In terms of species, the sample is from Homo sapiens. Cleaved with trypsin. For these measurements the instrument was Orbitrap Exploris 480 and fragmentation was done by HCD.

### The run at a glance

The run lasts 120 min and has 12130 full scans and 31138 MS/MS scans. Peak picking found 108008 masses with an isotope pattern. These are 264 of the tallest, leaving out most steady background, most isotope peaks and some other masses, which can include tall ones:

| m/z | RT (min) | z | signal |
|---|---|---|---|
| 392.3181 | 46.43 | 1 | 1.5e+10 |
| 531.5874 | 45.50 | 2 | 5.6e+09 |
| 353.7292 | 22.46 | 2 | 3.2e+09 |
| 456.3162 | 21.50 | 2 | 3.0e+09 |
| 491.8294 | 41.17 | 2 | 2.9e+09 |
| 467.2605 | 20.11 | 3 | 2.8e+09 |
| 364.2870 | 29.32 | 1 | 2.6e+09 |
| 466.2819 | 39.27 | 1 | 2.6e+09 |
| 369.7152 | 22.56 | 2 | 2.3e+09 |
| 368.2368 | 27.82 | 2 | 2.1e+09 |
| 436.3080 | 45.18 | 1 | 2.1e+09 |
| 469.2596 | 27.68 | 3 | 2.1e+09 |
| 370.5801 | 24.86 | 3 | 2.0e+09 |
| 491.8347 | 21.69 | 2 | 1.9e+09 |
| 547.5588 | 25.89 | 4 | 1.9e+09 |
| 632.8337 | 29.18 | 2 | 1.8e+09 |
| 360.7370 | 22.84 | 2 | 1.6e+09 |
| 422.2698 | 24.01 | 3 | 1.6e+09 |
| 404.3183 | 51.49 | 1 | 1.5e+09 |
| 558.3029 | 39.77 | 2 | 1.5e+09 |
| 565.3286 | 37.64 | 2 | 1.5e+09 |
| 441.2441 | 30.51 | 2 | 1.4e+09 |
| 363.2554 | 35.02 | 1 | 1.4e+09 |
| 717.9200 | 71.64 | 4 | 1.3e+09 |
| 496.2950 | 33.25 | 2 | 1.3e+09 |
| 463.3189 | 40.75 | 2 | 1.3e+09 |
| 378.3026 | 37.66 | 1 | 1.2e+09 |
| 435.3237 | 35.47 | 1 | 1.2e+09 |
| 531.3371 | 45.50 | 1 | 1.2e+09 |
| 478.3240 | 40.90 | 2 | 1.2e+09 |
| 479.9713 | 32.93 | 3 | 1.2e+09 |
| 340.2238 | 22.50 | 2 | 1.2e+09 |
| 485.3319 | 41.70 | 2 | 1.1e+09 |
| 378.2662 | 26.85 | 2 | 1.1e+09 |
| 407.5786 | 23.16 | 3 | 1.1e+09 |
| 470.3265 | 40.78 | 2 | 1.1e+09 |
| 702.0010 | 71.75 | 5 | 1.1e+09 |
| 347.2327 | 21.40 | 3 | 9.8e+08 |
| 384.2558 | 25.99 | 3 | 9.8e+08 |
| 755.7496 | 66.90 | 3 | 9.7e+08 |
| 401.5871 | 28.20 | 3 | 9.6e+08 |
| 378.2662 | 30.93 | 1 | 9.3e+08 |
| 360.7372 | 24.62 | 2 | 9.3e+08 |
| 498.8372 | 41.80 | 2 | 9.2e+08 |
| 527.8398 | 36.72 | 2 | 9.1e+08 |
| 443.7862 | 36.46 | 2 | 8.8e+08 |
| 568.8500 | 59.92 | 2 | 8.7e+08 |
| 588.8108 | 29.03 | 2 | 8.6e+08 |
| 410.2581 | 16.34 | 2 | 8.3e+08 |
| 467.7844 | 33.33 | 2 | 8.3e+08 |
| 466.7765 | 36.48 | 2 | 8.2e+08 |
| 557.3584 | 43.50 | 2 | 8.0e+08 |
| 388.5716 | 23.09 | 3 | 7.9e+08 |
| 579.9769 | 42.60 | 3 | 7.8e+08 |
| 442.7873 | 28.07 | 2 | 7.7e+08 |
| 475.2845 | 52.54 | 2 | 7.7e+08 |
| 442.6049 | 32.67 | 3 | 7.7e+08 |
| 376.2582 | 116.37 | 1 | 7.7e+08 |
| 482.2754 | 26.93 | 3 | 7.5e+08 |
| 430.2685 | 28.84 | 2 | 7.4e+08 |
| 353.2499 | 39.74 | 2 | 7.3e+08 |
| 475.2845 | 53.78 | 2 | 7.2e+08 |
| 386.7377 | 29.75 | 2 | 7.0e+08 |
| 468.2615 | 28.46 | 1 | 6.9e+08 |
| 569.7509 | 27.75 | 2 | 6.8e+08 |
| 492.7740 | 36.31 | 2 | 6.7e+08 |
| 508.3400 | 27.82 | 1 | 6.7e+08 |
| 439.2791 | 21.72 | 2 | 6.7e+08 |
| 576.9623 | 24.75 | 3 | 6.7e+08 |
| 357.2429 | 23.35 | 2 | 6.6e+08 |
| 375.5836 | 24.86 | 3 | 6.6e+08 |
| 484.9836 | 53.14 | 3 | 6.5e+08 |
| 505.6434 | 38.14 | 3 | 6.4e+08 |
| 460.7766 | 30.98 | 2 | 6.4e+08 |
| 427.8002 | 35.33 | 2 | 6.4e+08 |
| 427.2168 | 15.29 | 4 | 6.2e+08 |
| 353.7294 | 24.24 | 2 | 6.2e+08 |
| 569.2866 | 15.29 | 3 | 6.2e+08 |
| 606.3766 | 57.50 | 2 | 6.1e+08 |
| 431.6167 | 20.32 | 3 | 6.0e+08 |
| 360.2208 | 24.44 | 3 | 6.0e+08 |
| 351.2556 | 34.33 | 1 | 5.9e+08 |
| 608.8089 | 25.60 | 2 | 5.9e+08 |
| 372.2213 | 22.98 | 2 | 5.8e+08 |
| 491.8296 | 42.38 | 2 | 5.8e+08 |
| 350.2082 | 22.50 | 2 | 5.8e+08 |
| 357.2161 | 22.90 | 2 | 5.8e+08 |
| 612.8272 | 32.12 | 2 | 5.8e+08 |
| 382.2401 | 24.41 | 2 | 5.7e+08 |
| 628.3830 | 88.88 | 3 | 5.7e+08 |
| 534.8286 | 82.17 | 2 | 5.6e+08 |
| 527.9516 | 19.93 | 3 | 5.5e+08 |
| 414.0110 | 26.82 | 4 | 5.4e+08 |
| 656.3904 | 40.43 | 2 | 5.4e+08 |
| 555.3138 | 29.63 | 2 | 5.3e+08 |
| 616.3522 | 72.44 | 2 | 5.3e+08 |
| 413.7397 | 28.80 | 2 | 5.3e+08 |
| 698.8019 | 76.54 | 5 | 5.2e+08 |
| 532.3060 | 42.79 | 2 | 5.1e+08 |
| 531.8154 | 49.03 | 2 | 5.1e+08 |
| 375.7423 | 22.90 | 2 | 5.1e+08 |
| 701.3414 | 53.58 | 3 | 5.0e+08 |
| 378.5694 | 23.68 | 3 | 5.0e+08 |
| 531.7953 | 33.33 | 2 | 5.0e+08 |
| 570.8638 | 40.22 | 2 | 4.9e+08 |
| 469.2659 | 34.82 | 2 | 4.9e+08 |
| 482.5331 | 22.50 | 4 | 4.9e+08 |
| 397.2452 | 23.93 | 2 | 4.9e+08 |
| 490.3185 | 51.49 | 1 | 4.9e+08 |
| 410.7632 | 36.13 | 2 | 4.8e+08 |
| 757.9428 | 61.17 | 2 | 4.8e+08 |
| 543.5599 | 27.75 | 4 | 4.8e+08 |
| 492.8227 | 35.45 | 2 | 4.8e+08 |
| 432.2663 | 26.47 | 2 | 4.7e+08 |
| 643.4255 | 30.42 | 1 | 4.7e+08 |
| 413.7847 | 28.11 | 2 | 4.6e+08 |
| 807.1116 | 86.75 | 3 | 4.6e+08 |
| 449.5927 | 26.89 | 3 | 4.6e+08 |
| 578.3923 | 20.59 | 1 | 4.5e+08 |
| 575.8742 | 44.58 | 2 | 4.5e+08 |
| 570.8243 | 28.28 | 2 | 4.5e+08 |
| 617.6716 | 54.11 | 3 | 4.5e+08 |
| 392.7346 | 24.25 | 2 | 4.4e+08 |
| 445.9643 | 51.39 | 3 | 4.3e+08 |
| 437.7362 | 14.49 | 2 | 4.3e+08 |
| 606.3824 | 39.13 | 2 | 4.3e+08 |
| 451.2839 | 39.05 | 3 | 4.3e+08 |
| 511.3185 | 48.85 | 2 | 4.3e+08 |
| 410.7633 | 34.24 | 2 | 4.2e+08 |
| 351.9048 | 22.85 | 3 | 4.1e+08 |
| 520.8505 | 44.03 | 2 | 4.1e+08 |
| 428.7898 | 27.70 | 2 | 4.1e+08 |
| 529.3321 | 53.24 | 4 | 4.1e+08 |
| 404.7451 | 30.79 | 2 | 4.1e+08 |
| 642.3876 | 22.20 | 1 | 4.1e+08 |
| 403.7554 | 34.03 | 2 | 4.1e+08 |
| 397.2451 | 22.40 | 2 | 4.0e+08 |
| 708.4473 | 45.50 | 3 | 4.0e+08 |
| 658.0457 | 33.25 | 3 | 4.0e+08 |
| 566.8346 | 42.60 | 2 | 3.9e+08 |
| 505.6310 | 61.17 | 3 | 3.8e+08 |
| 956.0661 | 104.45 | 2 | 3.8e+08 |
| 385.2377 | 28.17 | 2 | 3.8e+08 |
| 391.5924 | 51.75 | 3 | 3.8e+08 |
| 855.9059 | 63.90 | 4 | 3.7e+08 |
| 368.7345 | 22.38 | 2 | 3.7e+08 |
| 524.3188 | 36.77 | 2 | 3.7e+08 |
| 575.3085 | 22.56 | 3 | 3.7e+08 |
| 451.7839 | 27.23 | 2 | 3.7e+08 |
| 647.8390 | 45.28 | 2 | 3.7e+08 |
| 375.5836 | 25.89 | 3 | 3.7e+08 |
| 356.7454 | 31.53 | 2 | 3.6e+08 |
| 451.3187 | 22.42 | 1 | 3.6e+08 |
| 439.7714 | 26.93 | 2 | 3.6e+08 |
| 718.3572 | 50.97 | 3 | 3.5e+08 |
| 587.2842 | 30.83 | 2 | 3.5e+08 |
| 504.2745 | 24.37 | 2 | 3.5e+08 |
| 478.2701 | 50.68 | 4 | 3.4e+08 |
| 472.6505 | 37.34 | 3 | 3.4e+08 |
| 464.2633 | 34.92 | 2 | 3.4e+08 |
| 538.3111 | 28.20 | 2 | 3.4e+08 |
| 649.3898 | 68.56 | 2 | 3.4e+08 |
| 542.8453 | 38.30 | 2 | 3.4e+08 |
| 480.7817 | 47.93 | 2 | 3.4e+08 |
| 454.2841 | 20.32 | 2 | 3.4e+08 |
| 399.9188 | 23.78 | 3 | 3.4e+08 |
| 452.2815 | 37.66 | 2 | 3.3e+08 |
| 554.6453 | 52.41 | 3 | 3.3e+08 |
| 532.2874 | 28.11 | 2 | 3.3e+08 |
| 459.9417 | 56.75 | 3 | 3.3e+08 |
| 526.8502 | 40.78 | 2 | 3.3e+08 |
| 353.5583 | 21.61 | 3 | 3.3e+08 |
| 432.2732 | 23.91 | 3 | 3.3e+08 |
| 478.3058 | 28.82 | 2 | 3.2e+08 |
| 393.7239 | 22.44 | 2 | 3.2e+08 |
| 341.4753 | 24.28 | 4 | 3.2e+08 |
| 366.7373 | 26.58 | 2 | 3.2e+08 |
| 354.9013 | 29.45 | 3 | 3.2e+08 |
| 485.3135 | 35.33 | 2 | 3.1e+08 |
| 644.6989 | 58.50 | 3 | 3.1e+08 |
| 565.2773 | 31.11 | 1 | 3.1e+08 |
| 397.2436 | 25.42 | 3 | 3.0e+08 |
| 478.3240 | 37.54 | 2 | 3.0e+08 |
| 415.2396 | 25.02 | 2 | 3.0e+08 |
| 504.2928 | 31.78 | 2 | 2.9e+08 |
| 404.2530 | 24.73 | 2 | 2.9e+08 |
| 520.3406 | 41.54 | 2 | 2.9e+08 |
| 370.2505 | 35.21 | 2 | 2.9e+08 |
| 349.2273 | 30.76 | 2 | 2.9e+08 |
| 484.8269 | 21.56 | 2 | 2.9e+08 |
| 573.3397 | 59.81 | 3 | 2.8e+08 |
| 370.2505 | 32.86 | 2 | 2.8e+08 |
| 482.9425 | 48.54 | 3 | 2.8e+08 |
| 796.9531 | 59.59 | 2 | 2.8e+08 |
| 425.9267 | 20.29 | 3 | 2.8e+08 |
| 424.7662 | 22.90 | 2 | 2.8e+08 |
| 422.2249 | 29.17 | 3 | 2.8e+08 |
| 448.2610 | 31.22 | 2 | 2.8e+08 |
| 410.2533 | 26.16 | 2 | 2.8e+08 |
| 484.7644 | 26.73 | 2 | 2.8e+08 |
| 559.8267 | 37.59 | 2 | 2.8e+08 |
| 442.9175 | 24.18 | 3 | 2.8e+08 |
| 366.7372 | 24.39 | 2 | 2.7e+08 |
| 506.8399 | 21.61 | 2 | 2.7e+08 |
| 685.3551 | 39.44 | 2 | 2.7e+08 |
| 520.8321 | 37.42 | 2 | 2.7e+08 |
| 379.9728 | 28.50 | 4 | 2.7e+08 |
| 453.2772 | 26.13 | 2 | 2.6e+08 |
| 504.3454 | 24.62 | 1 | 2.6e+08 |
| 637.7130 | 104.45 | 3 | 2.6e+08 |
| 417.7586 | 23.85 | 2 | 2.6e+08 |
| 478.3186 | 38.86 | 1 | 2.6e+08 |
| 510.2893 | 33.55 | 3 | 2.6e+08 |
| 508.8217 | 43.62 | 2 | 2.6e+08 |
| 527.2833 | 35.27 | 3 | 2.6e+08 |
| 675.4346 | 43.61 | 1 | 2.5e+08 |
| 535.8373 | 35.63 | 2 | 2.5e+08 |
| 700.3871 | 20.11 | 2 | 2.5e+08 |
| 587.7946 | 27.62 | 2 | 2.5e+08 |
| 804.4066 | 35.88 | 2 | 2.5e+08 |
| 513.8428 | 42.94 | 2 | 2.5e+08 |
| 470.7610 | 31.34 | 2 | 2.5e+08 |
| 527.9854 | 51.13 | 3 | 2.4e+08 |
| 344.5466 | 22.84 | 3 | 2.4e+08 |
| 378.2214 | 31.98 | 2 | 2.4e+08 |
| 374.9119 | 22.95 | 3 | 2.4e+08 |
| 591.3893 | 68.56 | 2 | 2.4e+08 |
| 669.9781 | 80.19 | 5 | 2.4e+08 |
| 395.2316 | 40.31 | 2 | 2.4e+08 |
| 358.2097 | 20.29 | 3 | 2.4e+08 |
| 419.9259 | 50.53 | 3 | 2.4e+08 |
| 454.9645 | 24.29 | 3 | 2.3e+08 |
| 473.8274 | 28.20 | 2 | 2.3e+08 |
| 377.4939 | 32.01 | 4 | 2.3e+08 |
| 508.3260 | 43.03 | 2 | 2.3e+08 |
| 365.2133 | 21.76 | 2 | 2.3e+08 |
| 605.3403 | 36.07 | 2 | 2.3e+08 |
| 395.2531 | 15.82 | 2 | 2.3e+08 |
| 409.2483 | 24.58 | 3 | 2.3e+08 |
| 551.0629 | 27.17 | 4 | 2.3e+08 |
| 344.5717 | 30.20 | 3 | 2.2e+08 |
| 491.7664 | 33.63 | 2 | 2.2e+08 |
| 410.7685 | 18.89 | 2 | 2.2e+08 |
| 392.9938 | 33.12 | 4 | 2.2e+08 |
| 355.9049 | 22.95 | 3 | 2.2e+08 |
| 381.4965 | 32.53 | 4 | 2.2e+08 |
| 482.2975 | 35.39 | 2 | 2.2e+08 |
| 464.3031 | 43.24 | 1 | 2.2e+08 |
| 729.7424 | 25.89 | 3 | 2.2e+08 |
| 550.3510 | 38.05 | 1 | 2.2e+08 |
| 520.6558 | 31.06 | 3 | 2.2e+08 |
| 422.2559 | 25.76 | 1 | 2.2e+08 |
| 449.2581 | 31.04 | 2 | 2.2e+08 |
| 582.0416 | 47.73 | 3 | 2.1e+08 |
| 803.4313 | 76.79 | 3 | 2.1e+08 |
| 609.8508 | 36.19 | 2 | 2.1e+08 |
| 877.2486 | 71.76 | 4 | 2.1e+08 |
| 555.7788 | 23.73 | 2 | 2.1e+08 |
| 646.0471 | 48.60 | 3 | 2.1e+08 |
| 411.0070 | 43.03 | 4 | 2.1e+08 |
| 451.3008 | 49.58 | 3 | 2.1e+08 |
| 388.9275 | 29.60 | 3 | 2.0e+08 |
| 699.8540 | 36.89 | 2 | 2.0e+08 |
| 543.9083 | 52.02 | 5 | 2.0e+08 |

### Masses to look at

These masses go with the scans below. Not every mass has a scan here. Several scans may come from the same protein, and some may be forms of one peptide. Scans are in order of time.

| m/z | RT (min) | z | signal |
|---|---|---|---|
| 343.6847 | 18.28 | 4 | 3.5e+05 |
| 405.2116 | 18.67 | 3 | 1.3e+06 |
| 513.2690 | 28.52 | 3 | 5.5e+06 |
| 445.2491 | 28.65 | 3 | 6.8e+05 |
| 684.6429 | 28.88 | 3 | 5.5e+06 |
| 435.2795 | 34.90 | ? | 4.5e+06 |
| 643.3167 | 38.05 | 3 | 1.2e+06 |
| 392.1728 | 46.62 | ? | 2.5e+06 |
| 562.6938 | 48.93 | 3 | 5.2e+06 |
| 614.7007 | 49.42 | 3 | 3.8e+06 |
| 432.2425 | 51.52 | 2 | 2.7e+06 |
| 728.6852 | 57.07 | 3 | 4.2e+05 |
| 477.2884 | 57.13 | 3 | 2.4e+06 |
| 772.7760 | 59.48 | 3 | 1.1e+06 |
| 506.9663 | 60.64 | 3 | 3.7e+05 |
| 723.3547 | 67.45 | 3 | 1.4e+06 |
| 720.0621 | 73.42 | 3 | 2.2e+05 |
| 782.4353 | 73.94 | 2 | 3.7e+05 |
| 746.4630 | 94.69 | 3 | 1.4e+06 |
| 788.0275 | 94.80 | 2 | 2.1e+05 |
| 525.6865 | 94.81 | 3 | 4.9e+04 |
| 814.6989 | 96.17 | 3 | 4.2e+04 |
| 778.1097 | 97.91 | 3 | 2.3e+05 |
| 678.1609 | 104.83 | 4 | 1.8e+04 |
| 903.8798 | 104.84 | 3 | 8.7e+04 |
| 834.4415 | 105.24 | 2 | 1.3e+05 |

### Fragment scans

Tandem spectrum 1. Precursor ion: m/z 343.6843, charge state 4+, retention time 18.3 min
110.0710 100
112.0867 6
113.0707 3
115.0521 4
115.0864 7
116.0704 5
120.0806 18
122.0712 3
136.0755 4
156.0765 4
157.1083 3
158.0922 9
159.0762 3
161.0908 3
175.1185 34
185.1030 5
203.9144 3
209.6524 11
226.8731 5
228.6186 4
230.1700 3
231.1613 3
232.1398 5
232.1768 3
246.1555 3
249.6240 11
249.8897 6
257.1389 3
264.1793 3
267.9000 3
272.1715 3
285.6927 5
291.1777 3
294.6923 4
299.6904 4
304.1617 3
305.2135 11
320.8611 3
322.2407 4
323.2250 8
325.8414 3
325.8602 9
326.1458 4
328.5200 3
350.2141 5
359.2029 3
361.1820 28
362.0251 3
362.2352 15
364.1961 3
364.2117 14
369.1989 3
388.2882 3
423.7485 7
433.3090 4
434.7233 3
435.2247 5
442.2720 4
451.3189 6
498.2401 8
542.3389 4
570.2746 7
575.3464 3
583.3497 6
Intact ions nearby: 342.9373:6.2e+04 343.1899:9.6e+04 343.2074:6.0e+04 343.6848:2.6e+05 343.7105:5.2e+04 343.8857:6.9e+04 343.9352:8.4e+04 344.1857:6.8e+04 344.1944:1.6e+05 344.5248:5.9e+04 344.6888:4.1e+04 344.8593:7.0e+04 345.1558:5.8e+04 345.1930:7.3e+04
Likeliest peptide: [TMTpro]-RHEFHGER (prob. 0.99)
Fragment matches:
mz,ion
110.0710,imm. H
112.0867,imm. R-NH3
120.0806,imm. F
157.1083,y1-H2O
158.0922,y1-NH3
175.1185,y1
231.1613,b1++
249.6240,y4++
291.1777,b2-NH3++
299.6904,b2++
304.1617,y2
305.2135,intact tag
361.1820,y3
364.2117,b3++
498.2401,y4

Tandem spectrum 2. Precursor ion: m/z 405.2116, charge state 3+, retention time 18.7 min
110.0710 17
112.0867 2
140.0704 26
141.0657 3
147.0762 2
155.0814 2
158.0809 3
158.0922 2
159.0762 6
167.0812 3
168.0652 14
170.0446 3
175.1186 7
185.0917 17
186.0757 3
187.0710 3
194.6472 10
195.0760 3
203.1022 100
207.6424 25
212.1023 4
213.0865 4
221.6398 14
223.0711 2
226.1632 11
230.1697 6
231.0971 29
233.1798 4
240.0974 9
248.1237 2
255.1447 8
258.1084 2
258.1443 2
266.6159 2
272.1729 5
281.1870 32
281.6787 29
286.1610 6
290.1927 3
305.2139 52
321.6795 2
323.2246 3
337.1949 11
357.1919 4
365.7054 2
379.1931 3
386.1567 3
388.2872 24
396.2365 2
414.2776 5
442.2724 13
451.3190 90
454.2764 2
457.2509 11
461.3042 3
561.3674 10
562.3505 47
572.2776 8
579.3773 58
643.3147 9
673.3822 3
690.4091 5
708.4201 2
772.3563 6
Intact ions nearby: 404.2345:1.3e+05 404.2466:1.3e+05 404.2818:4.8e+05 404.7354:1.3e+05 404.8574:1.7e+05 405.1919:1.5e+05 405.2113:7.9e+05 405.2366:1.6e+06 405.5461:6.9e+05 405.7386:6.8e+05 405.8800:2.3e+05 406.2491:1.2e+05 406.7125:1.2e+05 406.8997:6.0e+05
Likeliest peptide: [TMTpro]-HEADANPR (prob. 0.90)
Fragment matches:
mz,ion
110.0710,imm. H
112.0867,imm. R-NH3
158.0922,y1-NH3
175.1186,y1
221.6398,b1++
255.1447,y2-NH3
272.1729,y2
286.1610,b2++
305.2139,intact tag
321.6795,b3++
379.1931,b4++
414.2776,a1
442.2724,b1
457.2509,y4
572.2776,y5
643.3147,y6
772.3563,y7

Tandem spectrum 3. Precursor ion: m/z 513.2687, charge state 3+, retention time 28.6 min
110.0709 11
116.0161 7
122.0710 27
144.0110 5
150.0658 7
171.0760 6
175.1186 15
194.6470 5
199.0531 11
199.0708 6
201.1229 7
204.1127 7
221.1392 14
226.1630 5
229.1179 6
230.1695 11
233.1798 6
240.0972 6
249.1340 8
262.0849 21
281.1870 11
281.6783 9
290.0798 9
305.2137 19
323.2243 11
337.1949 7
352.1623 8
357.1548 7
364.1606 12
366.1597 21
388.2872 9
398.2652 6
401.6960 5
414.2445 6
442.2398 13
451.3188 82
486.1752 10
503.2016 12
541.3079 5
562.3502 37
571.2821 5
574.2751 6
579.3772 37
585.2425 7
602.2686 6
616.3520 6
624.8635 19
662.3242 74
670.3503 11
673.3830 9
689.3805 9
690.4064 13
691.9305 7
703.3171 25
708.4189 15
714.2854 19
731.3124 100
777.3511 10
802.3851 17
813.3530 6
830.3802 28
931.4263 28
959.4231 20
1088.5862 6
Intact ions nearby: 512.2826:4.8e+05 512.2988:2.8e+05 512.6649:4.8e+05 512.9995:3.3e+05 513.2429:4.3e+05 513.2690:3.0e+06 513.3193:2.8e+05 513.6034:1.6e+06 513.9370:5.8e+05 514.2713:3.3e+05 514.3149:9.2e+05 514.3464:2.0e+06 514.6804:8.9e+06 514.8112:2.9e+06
Likeliest peptide: C[Carbamidomethyl]EGRVEVEQK[TMTpro] (prob. 0.99)
Fragment matches:
mz,ion
201.1229,internal VE-CO
226.1630,y1++
229.1179,internal VE
262.0849,a2
281.6783,y2-NH3++
290.0798,b2
305.2137,intact tag
357.1548,b6-H2O++
366.1597,b6++
442.2398,internal EGRV
451.3188,y1
486.1752,b4-NH3
503.2016,b4
562.3502,y2-NH3
574.2751,a5
579.3772,y2
585.2425,b5-NH3
602.2686,b5
616.3520,y8-NH3++
624.8635,y8++
689.3805,y9++
690.4064,y3-H2O
703.3171,a6
708.4189,y3
714.2854,b6-NH3
731.3124,b6
802.3851,a7
813.3530,b7-NH3
830.3802,b7
931.4263,a8
959.4231,b8

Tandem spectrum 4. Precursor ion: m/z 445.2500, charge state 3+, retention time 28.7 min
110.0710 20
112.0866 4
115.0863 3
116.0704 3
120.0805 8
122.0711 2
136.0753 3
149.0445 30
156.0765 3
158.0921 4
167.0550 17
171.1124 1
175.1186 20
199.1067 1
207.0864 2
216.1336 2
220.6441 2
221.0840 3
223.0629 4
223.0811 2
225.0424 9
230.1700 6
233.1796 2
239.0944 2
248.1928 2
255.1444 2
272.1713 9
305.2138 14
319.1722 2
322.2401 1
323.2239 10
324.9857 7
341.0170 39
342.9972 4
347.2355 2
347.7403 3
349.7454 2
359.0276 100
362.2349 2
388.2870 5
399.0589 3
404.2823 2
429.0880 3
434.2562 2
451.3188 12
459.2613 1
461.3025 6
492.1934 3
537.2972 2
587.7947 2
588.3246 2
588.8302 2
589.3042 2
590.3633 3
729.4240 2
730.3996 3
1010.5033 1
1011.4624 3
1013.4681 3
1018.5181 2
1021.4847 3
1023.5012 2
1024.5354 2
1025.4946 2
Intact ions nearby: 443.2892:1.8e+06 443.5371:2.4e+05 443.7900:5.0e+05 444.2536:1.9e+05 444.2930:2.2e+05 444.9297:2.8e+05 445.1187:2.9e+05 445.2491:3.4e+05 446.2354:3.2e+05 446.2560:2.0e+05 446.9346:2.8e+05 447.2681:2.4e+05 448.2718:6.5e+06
Likeliest peptide: no reliable match

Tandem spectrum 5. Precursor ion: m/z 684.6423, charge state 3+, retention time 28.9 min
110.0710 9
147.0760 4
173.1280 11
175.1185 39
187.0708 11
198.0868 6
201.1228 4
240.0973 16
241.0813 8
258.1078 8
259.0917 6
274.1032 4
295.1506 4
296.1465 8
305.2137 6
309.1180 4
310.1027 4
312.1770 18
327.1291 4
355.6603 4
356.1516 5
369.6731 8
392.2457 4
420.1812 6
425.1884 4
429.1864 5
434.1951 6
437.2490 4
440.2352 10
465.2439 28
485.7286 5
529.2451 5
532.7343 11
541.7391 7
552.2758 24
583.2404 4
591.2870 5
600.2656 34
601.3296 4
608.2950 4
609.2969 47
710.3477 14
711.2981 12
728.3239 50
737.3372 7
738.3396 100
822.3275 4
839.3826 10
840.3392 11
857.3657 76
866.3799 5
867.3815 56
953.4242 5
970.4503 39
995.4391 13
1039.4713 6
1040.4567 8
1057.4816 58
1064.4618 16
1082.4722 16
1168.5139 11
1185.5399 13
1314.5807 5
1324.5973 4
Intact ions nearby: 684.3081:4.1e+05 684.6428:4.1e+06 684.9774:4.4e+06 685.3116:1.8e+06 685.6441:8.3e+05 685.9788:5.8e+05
Likeliest peptide: [TMTpro]-C[Carbamidomethyl]SGEEQSLEQC[Carbamidomethyl]QHR (prob. 0.99)
Fragment matches:
mz,ion
110.0710,imm. H
173.1280,internal SL-CO
175.1185,y1
187.0708,internal GE
201.1228,internal SL
240.0973,internal EQ-H2O
241.0813,internal EE-H2O
258.1078,internal EQ
259.0917,internal EE
274.1032,internal SGE
295.1506,y2-NH3
305.2137,intact tag
312.1770,y2
356.1516,y5-NH3++
420.1812,y6-H2O++
429.1864,y6++
437.2490,a1
440.2352,y3
465.2439,b1
485.7286,y7++
529.2451,y8++
552.2758,b2
583.2404,y4-NH3
591.2870,b3-H2O
600.2656,y4
609.2969,b3
710.3477,a4
711.2981,y5-NH3
728.3239,y5
738.3396,b4
839.3826,a5
840.3392,y6-NH3
857.3657,y6
867.3815,b5
953.4242,y7-NH3
970.4503,y7
995.4391,b6
1039.4713,y8-H2O
1040.4567,y8-NH3
1057.4816,y8
1064.4618,b7-H2O
1082.4722,b7
1168.5139,y9-NH3
1185.5399,y9
1314.5807,y10
1324.5973,b9

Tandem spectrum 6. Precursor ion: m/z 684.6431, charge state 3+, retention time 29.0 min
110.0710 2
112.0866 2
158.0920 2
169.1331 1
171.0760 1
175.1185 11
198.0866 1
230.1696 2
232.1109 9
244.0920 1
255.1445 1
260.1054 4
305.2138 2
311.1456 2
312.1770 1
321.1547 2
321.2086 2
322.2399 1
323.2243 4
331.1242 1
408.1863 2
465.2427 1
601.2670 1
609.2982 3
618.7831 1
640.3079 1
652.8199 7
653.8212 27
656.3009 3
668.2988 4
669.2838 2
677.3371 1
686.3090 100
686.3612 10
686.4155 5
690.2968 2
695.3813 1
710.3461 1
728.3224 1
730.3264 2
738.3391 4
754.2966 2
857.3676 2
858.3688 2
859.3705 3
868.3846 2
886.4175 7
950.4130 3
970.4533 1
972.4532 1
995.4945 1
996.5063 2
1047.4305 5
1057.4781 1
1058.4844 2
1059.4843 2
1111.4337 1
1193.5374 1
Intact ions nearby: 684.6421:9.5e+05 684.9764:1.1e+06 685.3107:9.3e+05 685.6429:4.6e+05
Same precursor as scan 5 and at about the same time. Recurring here: scan 5's b3, b4, y1, y2, y5, y6, y7 and y8.
Likeliest peptide: [TMTpro]-C[Carbamidomethyl]SGEEQSLEQC[Carbamidomethyl]QHR (prob. 0.90)
Fragment matches:
mz,ion
110.0710,imm. H
112.0866,imm. R-NH3
158.0920,y1-NH3
175.1185,y1
305.2138,intact tag
312.1770,y2
465.2427,b1
609.2982,b3
710.3461,a4
728.3224,y5
738.3391,b4
857.3676,y6
970.4533,y7
1057.4781,y8

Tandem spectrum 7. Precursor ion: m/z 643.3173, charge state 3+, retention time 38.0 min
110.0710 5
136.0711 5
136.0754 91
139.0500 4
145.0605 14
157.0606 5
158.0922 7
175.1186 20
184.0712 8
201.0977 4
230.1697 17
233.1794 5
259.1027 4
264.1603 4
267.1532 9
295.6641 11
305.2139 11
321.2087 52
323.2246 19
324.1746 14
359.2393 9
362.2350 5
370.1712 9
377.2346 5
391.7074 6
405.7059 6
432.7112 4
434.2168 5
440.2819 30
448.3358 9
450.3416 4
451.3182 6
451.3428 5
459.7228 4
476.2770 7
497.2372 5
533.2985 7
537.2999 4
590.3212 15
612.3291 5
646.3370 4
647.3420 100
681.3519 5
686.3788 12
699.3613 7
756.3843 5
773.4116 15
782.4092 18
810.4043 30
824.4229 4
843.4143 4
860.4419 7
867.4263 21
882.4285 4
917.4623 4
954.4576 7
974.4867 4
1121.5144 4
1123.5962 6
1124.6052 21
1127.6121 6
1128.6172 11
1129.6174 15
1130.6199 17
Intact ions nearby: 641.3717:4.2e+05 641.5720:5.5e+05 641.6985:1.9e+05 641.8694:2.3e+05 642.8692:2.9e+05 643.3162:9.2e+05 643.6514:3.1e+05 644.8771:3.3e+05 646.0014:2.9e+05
Likeliest peptide: [TMTpro]-GGGGGGFNRGGSSN[Deamidated]HFR selected as M+2 (prob. 0.35); else [TMTpro]-GGGGGGFN[Deamidated]RGGSSNHFR selected as M+2 (prob. 0.25); else [TMTpro]-GGGGGGFNRGGSSNHFR selected as M+3 (prob. 0.10); else another sequence or form (prob. 0.30)
Fragment matches, assuming the first:
mz,ion
110.0710,imm. H
158.0922,y1-NH3
175.1186,y1
305.2139,intact tag
362.2350,b1
476.2770,b3
533.2985,b4
590.3212,b5
647.3420,b6

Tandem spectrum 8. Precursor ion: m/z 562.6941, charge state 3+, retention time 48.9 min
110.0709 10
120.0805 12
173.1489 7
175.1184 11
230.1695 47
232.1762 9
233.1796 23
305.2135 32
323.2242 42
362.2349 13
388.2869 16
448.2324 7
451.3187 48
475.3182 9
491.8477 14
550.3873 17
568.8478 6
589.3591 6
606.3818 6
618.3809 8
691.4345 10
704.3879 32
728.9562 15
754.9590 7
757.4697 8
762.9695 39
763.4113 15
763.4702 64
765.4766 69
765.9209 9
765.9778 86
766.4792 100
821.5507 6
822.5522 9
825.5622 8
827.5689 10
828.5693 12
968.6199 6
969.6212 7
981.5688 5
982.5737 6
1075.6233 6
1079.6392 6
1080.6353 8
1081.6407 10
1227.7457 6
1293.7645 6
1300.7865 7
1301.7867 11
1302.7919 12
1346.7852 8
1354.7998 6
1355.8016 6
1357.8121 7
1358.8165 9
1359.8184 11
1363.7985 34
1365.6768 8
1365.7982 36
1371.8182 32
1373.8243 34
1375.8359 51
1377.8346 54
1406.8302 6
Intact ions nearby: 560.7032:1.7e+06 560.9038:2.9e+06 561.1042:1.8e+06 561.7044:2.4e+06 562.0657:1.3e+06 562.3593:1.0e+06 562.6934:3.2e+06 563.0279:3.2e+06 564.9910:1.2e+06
Likeliest peptide: [TMTpro]-GLNDK[TMTpro]VK[TMTpro] (prob. 0.90)
Fragment matches:
mz,ion
305.2135,intact tag
362.2349,b1
451.3187,y1
475.3182,b2
491.8477,y3++
550.3873,y2
568.8478,b5++
589.3591,b3
606.3818,y5++
618.3809,b6++
704.3879,b4

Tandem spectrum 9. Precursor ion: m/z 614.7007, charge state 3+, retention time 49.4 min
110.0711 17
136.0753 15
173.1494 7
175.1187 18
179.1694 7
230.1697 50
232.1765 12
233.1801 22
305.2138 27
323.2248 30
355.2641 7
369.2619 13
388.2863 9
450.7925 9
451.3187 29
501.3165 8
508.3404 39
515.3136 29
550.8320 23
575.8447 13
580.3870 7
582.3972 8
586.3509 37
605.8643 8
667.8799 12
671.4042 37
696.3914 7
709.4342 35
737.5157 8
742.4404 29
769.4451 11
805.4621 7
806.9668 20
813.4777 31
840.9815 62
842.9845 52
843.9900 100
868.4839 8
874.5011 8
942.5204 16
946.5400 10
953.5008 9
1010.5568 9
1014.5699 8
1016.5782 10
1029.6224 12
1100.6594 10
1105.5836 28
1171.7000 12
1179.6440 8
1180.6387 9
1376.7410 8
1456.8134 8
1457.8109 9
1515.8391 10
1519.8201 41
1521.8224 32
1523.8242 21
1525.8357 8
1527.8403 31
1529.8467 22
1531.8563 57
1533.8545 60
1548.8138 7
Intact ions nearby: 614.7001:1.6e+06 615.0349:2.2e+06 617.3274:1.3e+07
Likeliest peptide: [TMTpro]-K[TMTpro]YEAAYGK[TMTpro] (prob. 0.99)
Fragment matches:
mz,ion
136.0753,imm. Y
305.2138,intact tag
369.2619,b1++
450.7925,b2++
451.3187,y1
508.3404,y2
515.3136,b3++
550.8320,b4++
586.3509,b5++
667.8799,b6++
671.4042,y3
696.3914,b7++
737.5157,b1
742.4404,y4
813.4777,y5
942.5204,y6
1029.6224,b3
1100.6594,b4
1105.5836,y7
1171.7000,b5

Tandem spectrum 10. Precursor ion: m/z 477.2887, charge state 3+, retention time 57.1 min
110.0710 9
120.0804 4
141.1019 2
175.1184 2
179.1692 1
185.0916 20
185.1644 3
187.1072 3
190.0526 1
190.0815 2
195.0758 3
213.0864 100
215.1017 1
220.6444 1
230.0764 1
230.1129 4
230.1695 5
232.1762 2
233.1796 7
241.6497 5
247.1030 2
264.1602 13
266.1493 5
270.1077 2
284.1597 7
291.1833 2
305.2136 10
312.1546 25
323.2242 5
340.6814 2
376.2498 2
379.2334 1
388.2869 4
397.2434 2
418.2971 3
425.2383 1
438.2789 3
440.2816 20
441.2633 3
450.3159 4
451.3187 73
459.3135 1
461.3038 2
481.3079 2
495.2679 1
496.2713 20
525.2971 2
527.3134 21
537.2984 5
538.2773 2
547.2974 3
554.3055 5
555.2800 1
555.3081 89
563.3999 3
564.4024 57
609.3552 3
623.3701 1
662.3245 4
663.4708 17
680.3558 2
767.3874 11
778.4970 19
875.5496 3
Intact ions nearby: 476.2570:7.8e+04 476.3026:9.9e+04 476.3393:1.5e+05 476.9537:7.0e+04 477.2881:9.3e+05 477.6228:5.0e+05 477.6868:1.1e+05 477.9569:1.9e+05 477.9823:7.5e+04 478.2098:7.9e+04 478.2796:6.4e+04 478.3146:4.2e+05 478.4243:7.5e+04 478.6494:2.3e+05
Likeliest peptide: [TMTpro]-YSPDVLK[TMTpro] (prob. 0.95)
Fragment matches:
mz,ion
185.0916,internal SP
187.1072,internal DV-CO
213.0864,internal PD
215.1017,internal DV
305.2136,intact tag
312.1546,internal PDV
425.2383,internal PDVL
438.2789,y5++
440.2816,a1
451.3187,y1
527.3134,a2
537.2984,b2-H2O
555.3081,b2
564.4024,y2
663.4708,y3
767.3874,b4
778.4970,y4
875.5496,y5

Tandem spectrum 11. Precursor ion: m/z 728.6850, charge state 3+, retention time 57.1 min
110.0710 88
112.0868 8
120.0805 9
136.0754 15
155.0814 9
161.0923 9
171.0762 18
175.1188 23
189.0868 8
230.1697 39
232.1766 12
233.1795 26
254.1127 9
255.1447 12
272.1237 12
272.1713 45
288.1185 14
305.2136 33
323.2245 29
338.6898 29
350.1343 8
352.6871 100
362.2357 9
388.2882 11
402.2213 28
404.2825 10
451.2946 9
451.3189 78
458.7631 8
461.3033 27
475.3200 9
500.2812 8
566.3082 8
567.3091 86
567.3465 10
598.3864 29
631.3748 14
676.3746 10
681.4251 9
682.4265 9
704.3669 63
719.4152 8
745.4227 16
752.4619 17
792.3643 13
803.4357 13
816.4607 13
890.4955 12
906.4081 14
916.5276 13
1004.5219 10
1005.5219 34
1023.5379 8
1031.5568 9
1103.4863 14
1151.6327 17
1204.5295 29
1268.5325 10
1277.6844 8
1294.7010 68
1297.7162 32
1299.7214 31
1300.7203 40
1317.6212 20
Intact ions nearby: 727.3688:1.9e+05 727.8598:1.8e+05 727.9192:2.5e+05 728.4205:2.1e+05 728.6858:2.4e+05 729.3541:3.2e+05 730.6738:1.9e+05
Likeliest peptide: [TMTpro]-FDHVITNM[Oxidation]NNNYEPR (prob. 0.99)
Fragment matches:
mz,ion
110.0710,imm. H
112.0868,imm. R-NH3
120.0805,imm. F
136.0754,imm. Y
175.1188,y1
255.1447,y2-NH3
272.1713,y2
305.2136,intact tag
352.6871,b3++
402.2213,b4++
458.7631,b5++
500.2812,b6-H2O++
566.3082,b7++
567.3091,b2
676.3746,a3
704.3669,b3
792.3643,y6
803.4357,b4
906.4081,y7
916.5276,b5
1103.4863,y9-CH4SO
1204.5295,y10-CH4SO
1268.5325,y10
1317.6212,y11-CH4SO

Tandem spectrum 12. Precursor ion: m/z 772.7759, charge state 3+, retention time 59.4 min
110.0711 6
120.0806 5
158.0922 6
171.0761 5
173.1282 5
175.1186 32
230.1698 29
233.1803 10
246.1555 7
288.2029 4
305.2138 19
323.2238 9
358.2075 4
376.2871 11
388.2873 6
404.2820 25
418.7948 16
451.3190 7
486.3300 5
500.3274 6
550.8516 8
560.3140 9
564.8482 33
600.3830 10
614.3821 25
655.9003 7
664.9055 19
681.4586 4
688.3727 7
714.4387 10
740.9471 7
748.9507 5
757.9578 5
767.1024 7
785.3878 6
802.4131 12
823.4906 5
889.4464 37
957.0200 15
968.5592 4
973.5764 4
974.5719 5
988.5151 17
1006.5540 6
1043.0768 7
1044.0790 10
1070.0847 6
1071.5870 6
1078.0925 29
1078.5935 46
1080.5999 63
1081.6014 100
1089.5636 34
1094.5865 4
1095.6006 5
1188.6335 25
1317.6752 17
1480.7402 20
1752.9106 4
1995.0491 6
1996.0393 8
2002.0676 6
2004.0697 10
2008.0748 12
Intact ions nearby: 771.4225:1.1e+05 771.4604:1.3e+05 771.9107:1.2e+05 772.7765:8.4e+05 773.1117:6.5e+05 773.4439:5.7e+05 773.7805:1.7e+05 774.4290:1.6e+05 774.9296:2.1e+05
Likeliest peptide: [TMTpro]-VK[TMTpro]YEVTVSNQGQSLR (prob. 0.99)
Fragment matches:
mz,ion
158.0922,y1-NH3
175.1186,y1
288.2029,y2
305.2138,intact tag
358.2075,y3-NH3
376.2871,a1
404.2820,b1
418.7948,b2++
500.3274,b3++
560.3140,y5
564.8482,b4++
614.3821,b5++
655.9003,b6-H2O++
664.9055,b6++
688.3727,y6
714.4387,b7++
748.9507,b8-H2O++
757.9578,b8++
767.1024,prec-NH3+++
785.3878,y7-NH3
802.4131,y7
889.4464,y8
957.0200,y14++
988.5151,y9
1006.5540,b13-NH3++
1089.5636,y10
1188.6335,y11
1317.6752,y12
1480.7402,y13

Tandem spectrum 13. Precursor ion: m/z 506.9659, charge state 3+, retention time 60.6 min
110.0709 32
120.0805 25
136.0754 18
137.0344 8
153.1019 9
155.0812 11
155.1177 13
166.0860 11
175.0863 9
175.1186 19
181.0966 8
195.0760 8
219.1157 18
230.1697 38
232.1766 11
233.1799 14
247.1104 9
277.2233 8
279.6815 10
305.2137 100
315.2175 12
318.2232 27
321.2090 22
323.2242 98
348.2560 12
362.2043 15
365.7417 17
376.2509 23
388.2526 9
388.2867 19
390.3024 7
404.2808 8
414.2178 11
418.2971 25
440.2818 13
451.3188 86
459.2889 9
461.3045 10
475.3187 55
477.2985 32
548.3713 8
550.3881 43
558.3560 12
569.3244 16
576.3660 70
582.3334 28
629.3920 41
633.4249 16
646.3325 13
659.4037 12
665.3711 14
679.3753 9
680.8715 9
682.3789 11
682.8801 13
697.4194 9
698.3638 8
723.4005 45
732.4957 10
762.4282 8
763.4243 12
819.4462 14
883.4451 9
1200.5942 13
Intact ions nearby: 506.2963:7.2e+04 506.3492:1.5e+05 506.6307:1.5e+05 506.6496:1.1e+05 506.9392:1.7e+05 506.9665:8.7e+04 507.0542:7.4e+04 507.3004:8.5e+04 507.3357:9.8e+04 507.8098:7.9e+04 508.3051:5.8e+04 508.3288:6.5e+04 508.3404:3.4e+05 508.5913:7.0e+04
Likeliest peptide: [TMTpro]-ATVM[Oxidation]VM[Oxidation]VK[TMTpro] (prob. 0.99)
Fragment matches:
mz,ion
305.2137,intact tag
348.2560,a1
376.2509,b1
451.3188,y1
459.2889,b2-H2O
477.2985,b2
548.3713,a3
550.3881,y2
558.3560,b3-H2O
576.3660,b3
633.4249,y3-CH4SO
659.4037,b4-CH4SO
697.4194,y3
723.4005,b4
732.4957,y4-CH4SO

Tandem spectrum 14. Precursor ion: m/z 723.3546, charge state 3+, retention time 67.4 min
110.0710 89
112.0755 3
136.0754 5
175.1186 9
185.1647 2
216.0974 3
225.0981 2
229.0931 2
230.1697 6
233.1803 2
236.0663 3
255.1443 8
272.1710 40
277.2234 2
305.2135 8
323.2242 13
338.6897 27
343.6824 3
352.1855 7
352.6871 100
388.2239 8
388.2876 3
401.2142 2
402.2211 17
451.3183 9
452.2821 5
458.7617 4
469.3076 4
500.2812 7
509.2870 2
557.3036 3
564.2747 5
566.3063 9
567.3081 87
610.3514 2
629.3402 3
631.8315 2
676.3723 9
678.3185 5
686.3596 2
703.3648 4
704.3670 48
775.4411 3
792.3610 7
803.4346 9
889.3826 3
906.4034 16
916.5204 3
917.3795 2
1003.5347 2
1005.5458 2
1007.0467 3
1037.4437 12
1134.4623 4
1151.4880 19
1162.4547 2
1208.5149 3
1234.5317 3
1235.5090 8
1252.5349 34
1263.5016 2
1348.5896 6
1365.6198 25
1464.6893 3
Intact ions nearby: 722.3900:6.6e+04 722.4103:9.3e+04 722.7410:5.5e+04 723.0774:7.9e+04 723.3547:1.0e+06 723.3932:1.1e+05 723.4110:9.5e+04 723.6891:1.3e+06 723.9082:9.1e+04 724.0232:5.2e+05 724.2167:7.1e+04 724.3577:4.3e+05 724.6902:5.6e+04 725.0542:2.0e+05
Relative to scan 11, the neutral mass is about 15.99 Da lighter. Recurring here: that scan's b4++, b5, b5++, b7++, y1, y2, y6 and y7. Moved by the same mass: that scan's y10 to 1252.5349.
Likeliest peptide: [TMTpro]-FDHVITNMNNNYEPR (prob. 0.99)
Fragment matches:
mz,ion
110.0710,imm. H
136.0754,imm. Y
175.1186,y1
216.0974,internal TN
229.0931,internal NN
255.1443,y2-NH3
272.1710,y2
305.2135,intact tag
343.6824,b3-H2O++
352.6871,b3++
401.2142,y3
402.2211,b4++
452.2821,b1
458.7617,b5++
500.2812,b6-H2O++
509.2870,b6++
557.3036,b7-H2O++
564.2747,y4
566.3063,b7++
567.3081,b2
631.8315,b8++
676.3723,a3
678.3185,y5
686.3596,b3-H2O
704.3670,b3
775.4411,a4
792.3610,y6
803.4346,b4
889.3826,y7-NH3
906.4034,y7
916.5204,b5
1037.4437,y8
1134.4623,y9-NH3
1151.4880,y9
1234.5317,y10-H2O
1235.5090,y10-NH3
1252.5349,y10
1348.5896,y11-NH3
1365.6198,y11
1464.6893,y12

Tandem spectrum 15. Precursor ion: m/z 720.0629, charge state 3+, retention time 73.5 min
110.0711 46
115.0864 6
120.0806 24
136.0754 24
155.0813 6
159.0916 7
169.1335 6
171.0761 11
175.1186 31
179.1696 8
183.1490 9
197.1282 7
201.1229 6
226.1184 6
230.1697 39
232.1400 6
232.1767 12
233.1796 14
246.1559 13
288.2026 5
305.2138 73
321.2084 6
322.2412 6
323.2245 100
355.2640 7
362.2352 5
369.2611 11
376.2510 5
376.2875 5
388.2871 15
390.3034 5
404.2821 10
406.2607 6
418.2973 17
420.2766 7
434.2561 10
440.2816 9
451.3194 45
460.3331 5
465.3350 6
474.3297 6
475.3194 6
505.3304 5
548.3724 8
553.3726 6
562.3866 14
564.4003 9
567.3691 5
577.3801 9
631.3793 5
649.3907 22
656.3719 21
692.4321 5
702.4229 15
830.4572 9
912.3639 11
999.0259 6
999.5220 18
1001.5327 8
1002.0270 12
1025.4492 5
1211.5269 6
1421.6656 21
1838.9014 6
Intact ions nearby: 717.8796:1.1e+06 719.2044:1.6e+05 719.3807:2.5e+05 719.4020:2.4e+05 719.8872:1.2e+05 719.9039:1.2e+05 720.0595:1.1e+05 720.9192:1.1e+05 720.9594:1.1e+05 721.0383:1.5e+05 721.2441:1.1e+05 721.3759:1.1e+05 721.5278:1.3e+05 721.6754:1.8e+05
Likeliest peptide: [TMTpro]-K[TMTpro]PIWLSQMSC[Carbamidomethyl]SGR (prob. 0.90)
Fragment matches:
mz,ion
159.0916,imm. W
175.1186,y1
232.1400,y2
305.2138,intact tag
369.2611,b1++
474.3297,b3++
567.3691,b4++
912.3639,y8
1025.4492,y9
1211.5269,y10
1421.6656,y12

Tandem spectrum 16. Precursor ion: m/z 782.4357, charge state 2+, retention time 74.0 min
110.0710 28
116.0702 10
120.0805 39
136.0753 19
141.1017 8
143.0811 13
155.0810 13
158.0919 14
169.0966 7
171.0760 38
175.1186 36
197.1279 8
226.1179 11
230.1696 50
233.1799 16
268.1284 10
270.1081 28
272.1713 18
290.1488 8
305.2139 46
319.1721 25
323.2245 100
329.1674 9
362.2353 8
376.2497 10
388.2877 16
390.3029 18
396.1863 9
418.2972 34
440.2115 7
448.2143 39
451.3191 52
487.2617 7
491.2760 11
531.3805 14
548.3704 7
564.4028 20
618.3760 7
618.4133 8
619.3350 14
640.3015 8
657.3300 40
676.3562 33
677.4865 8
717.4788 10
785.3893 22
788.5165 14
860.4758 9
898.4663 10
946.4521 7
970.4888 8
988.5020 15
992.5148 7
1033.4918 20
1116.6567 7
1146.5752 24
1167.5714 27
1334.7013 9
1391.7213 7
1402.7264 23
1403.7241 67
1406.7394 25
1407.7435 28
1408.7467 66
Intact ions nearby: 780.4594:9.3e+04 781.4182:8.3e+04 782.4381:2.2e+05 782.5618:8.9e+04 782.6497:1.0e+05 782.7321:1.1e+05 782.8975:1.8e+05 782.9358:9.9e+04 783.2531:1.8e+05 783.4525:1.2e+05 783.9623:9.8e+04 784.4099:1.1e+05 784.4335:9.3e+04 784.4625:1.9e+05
Likeliest peptide: [TMTpro]-ILSVAVNDEGSR (prob. 0.99)
Fragment matches:
mz,ion
158.0919,y1-NH3
175.1186,y1
305.2139,intact tag
319.1721,y3
390.3029,a1
418.2972,b1
448.2143,y4
531.3805,b2
618.4133,b3
717.4788,b4
788.5165,b5
946.4521,y9
1033.4918,y10
1116.6567,b8
1146.5752,y11

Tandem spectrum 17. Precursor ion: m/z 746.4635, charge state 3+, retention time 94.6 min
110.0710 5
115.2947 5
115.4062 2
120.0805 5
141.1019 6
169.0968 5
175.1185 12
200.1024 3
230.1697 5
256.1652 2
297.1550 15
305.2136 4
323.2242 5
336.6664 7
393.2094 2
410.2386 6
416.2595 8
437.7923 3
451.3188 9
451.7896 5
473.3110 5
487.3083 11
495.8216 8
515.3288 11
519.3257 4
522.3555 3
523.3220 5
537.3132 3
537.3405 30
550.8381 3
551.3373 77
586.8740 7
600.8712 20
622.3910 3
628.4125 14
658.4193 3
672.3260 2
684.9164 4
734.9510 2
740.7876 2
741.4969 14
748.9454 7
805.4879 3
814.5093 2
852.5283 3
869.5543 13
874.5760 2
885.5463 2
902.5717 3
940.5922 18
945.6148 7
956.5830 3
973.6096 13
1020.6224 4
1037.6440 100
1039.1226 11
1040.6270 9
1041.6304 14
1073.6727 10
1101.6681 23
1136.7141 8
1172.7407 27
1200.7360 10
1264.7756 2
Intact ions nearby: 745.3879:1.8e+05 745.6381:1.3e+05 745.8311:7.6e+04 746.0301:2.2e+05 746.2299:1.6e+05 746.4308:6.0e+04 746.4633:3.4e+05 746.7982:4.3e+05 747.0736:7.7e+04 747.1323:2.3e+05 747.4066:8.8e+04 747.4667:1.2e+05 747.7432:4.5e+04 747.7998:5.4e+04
Likeliest peptide: [TMTpro]-RLTVGAAQVPAQLLVGALR (prob. 0.99)
Fragment matches:
mz,ion
141.1019,internal PA-CO
169.0968,internal PA
175.1185,y1
200.1024,internal AQ
297.1550,internal PAQ
305.2136,intact tag
410.2386,internal PAQL
416.2595,y4
451.7896,b6++
487.3083,b7++
515.3288,y5
519.3257,y10++
523.3220,internal PAQLL
551.3373,b8++
600.8712,b9++
622.3910,internal PAQLLV
628.4125,y6
658.4193,b3-NH3
684.9164,b11++
740.7876,prec-NH3+++
741.4969,y7
748.9454,b12++
805.4879,b13++
814.5093,b5-NH3
852.5283,y8-NH3
869.5543,y8
874.5760,a6
885.5463,b6-NH3
902.5717,b6
940.5922,y9
945.6148,a7
956.5830,b7-NH3
973.6096,b7
1020.6224,y10-NH3
1037.6440,y10
1073.6727,a8
1101.6681,b8
1136.7141,y11
1172.7407,a9
1200.7360,b9
1264.7756,y12

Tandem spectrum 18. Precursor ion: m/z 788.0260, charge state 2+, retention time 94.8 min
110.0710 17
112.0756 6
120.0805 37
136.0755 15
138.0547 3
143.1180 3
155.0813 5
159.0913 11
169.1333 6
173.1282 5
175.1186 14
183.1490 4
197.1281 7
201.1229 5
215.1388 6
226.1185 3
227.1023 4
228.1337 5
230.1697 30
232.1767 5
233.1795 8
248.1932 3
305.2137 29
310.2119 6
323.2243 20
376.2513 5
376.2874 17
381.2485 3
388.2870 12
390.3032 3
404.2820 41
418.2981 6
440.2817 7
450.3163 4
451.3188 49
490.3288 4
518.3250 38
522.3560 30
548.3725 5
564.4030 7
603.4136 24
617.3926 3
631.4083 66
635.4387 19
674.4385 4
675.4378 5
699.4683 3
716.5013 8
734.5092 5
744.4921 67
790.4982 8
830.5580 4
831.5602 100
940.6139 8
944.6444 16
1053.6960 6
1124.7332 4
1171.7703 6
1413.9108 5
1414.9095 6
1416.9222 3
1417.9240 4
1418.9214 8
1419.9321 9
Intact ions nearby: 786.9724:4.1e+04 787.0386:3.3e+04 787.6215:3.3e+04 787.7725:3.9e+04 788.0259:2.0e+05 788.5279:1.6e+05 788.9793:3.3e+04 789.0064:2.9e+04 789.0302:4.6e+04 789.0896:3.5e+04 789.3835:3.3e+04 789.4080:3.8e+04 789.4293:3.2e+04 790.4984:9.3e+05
Likeliest peptide: [TMTpro]-VNIIPVIAK[TMTpro] (prob. 0.99)
Fragment matches:
mz,ion
169.1333,internal PV-CO
197.1281,internal PV
228.1337,internal NI
305.2137,intact tag
310.2119,internal IPV
376.2874,a1
381.2485,internal PVIA
404.2820,b1
451.3188,y1
490.3288,a2
518.3250,b2
522.3560,y2
603.4136,a3
631.4083,b3
635.4387,y3
716.5013,y4-H2O
734.5092,y4
744.4921,b4
831.5602,y5
940.6139,b6
944.6444,y6
1053.6960,b7
1124.7332,b8
1171.7703,y8

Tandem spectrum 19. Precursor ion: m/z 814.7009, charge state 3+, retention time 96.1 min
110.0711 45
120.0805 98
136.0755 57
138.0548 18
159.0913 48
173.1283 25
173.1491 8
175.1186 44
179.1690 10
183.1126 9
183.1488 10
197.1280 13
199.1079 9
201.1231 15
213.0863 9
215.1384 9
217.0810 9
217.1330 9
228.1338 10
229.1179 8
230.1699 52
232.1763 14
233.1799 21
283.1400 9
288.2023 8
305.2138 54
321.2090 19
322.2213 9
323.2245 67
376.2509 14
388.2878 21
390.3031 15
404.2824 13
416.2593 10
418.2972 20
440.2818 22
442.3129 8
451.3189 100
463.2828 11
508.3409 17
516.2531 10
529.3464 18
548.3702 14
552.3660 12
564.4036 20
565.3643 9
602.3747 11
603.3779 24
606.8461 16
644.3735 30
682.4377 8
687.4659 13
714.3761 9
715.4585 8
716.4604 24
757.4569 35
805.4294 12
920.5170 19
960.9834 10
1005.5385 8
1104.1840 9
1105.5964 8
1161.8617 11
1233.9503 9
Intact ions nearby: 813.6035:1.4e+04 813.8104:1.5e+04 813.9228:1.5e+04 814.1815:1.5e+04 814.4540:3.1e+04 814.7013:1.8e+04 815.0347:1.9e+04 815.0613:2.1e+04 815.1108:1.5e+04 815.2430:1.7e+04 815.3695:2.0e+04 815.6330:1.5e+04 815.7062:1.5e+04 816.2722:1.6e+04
Likeliest peptide: not identified

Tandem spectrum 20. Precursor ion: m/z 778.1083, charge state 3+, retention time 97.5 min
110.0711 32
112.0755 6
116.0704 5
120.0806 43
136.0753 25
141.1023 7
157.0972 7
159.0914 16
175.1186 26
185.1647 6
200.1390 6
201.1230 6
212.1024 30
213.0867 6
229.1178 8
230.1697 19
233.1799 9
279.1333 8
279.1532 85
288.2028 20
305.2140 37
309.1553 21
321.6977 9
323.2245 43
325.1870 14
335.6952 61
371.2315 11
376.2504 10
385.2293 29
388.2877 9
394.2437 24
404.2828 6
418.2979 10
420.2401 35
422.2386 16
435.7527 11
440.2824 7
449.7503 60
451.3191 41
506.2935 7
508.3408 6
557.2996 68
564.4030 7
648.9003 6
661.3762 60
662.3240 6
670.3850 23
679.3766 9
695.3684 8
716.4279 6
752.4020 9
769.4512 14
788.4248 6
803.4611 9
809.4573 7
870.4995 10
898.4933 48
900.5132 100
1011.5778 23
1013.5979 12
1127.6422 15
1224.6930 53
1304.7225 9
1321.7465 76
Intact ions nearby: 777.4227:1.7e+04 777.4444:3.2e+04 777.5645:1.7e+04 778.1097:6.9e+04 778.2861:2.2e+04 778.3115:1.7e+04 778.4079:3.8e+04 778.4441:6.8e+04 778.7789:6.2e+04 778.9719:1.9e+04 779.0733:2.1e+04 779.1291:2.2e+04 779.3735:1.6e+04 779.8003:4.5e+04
Likeliest peptide: unidentified

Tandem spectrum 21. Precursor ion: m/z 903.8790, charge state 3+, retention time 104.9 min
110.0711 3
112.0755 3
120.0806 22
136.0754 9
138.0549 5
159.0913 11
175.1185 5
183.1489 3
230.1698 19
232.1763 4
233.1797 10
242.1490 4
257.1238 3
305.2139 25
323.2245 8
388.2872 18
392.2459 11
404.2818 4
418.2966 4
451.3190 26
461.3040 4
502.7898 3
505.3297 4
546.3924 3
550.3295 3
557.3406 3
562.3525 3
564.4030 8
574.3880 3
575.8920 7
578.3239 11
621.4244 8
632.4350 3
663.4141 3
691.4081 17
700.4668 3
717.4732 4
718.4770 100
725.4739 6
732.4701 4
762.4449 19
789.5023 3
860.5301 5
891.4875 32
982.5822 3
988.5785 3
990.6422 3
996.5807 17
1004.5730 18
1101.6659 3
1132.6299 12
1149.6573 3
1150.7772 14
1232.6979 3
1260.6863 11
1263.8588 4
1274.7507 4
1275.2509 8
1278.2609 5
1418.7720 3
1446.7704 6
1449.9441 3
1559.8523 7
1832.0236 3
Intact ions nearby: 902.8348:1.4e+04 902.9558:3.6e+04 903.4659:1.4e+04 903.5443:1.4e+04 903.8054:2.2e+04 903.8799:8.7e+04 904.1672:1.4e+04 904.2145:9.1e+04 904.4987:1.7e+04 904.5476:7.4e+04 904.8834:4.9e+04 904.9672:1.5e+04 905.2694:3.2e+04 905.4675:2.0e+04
Likeliest peptide: [TMTpro]-SWLAELQQWLK[TMTpro]PGLK[TMTpro] (prob. 0.99)
Fragment matches:
mz,ion
159.0913,imm. W
242.1490,internal LQ
257.1238,internal QQ
305.2139,intact tag
392.2459,b1
451.3190,y1
546.3924,y2-H2O
550.3295,a2
564.4030,y2
575.8920,y5++
578.3239,b2
621.4244,y3
632.4350,y6++
663.4141,a3
691.4081,b3
700.4668,y4-H2O
718.4770,y4
725.4739,y7++
732.4701,internal WLK[TMTpro]
762.4449,b4
789.5023,y8++
860.5301,internal QWLK[TMTpro]
891.4875,b5
996.5807,b11++
1004.5730,b6
1132.6299,b7
1150.7772,y5
1232.6979,a8
1260.6863,b8
1263.8588,y6
1418.7720,a9
1446.7704,b9
1449.9441,y7
1559.8523,b10

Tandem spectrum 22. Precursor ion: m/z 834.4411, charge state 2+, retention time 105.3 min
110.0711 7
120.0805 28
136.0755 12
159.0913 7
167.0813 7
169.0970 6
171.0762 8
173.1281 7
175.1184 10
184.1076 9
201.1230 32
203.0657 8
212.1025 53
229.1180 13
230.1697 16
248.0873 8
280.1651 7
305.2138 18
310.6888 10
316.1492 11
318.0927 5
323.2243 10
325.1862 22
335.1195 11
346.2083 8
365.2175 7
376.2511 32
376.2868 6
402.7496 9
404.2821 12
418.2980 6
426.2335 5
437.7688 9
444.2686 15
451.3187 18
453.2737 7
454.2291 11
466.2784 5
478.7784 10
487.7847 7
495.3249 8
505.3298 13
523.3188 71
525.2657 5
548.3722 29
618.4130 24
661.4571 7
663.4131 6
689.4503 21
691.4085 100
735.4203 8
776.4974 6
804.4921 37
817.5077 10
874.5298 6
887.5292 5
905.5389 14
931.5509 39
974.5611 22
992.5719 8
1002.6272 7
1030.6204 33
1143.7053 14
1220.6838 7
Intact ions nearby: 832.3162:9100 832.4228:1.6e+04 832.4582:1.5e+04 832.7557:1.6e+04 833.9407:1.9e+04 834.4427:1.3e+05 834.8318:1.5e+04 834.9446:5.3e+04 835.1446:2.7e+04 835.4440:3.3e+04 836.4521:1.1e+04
Likeliest peptide: [TMTpro]-AFPALTSLDLSDN (prob. 0.99)
Fragment matches:
mz,ion
120.0805,imm. F
248.0873,y2
305.2138,intact tag
316.1492,internal SLD
318.0927,y3-NH3
335.1195,y3
376.2511,b1
495.3249,a2
523.3188,b2
663.4131,a4
691.4085,b4
776.4974,a5
804.4921,b5
887.5292,b6-H2O
905.5389,b6
974.5611,b7-H2O
992.5719,b7
1220.6838,b9

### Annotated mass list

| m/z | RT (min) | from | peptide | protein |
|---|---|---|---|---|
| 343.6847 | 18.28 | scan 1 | [TMTpro]-RHEFHGER | SEPTIN10 |
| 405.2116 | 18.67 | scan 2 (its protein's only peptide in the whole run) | [TMTpro]-HEADANPR | MPP7 (rests on one peptide) |
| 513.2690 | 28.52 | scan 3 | C[Carbamidomethyl]EGRVEVEQK[TMTpro] | CD5L |
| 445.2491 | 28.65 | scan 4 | unassigned | - |
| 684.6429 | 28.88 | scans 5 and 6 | [TMTpro]-C[Carbamidomethyl]SGEEQSLEQC[Carbamidomethyl]QHR | CD5L |
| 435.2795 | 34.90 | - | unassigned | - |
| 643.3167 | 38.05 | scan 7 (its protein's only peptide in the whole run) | [TMTpro]-GGGGGGFNRGGSSN[Deamidated]HFR selected as M+2 (only a guess) | GAR1, if the peptide is right (rests on one peptide) |
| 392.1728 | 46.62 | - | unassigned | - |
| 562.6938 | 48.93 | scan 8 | [TMTpro]-GLNDK[TMTpro]VK[TMTpro] | HADHA |
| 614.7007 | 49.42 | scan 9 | [TMTpro]-K[TMTpro]YEAAYGK[TMTpro] | HADHA |
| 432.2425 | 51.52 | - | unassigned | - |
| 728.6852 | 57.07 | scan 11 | [TMTpro]-FDHVITNM[Oxidation]NNNYEPR | C1QB |
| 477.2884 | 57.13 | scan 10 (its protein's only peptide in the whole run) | [TMTpro]-YSPDVLK[TMTpro] | ECPAS (rests on one peptide) |
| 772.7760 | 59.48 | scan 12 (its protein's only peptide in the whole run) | [TMTpro]-VK[TMTpro]YEVTVSNQGQSLR | ITGA7 (rests on one peptide) |
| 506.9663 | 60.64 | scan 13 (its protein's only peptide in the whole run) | [TMTpro]-ATVM[Oxidation]VM[Oxidation]VK[TMTpro] | ATP6AP2 (rests on one peptide) |
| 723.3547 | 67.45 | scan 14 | [TMTpro]-FDHVITNMNNNYEPR | C1QB |
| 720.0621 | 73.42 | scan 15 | [TMTpro]-K[TMTpro]PIWLSQMSC[Carbamidomethyl]SGR | CD5L |
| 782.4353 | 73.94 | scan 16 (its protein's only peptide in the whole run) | [TMTpro]-ILSVAVNDEGSR | CEMIP (rests on one peptide) |
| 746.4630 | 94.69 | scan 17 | [TMTpro]-RLTVGAAQVPAQLLVGALR | CD14 |
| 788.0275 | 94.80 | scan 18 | [TMTpro]-VNIIPVIAK[TMTpro] | SEPTIN10 (or a close relative) |
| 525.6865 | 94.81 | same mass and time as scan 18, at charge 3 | [TMTpro]-VNIIPVIAK[TMTpro] | SEPTIN10 (or a close relative) |
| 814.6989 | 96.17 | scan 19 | unassigned | - |
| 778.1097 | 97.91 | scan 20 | unassigned | - |
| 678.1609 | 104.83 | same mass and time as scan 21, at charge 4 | [TMTpro]-SWLAELQQWLK[TMTpro]PGLK[TMTpro] | CD14 |
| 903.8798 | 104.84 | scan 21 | [TMTpro]-SWLAELQQWLK[TMTpro]PGLK[TMTpro] | CD14 |
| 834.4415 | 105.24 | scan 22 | [TMTpro]-AFPALTSLDLSDN | CD14 |

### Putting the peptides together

- Scans 1 and 18: 2 peptides of Septin-10 (SEPTIN10, Q9P0V9). These scans cover residues 201-209 and 352-359 of its 454 residues. 1 of the peptides could also come from a close relative.
- Scans 3, 5, 6 and 15: 3 peptides of CD5 antigen-like (CD5L, O43866). These scans cover residues 33-42, 199-211 and 315-328 of its 347 residues.
- Scans 8 and 9: 2 peptides of Trifunctional enzyme subunit alpha, mitochondrial (HADHA, P40939). These scans cover residues 407-413 and 735-742 of its 763 residues.
- Scans 17, 21 and 22: 3 peptides of Monocyte differentiation antigen CD14 (CD14, P08571). These scans cover residues 93-111, 159-173 and 192-204 of its 375 residues.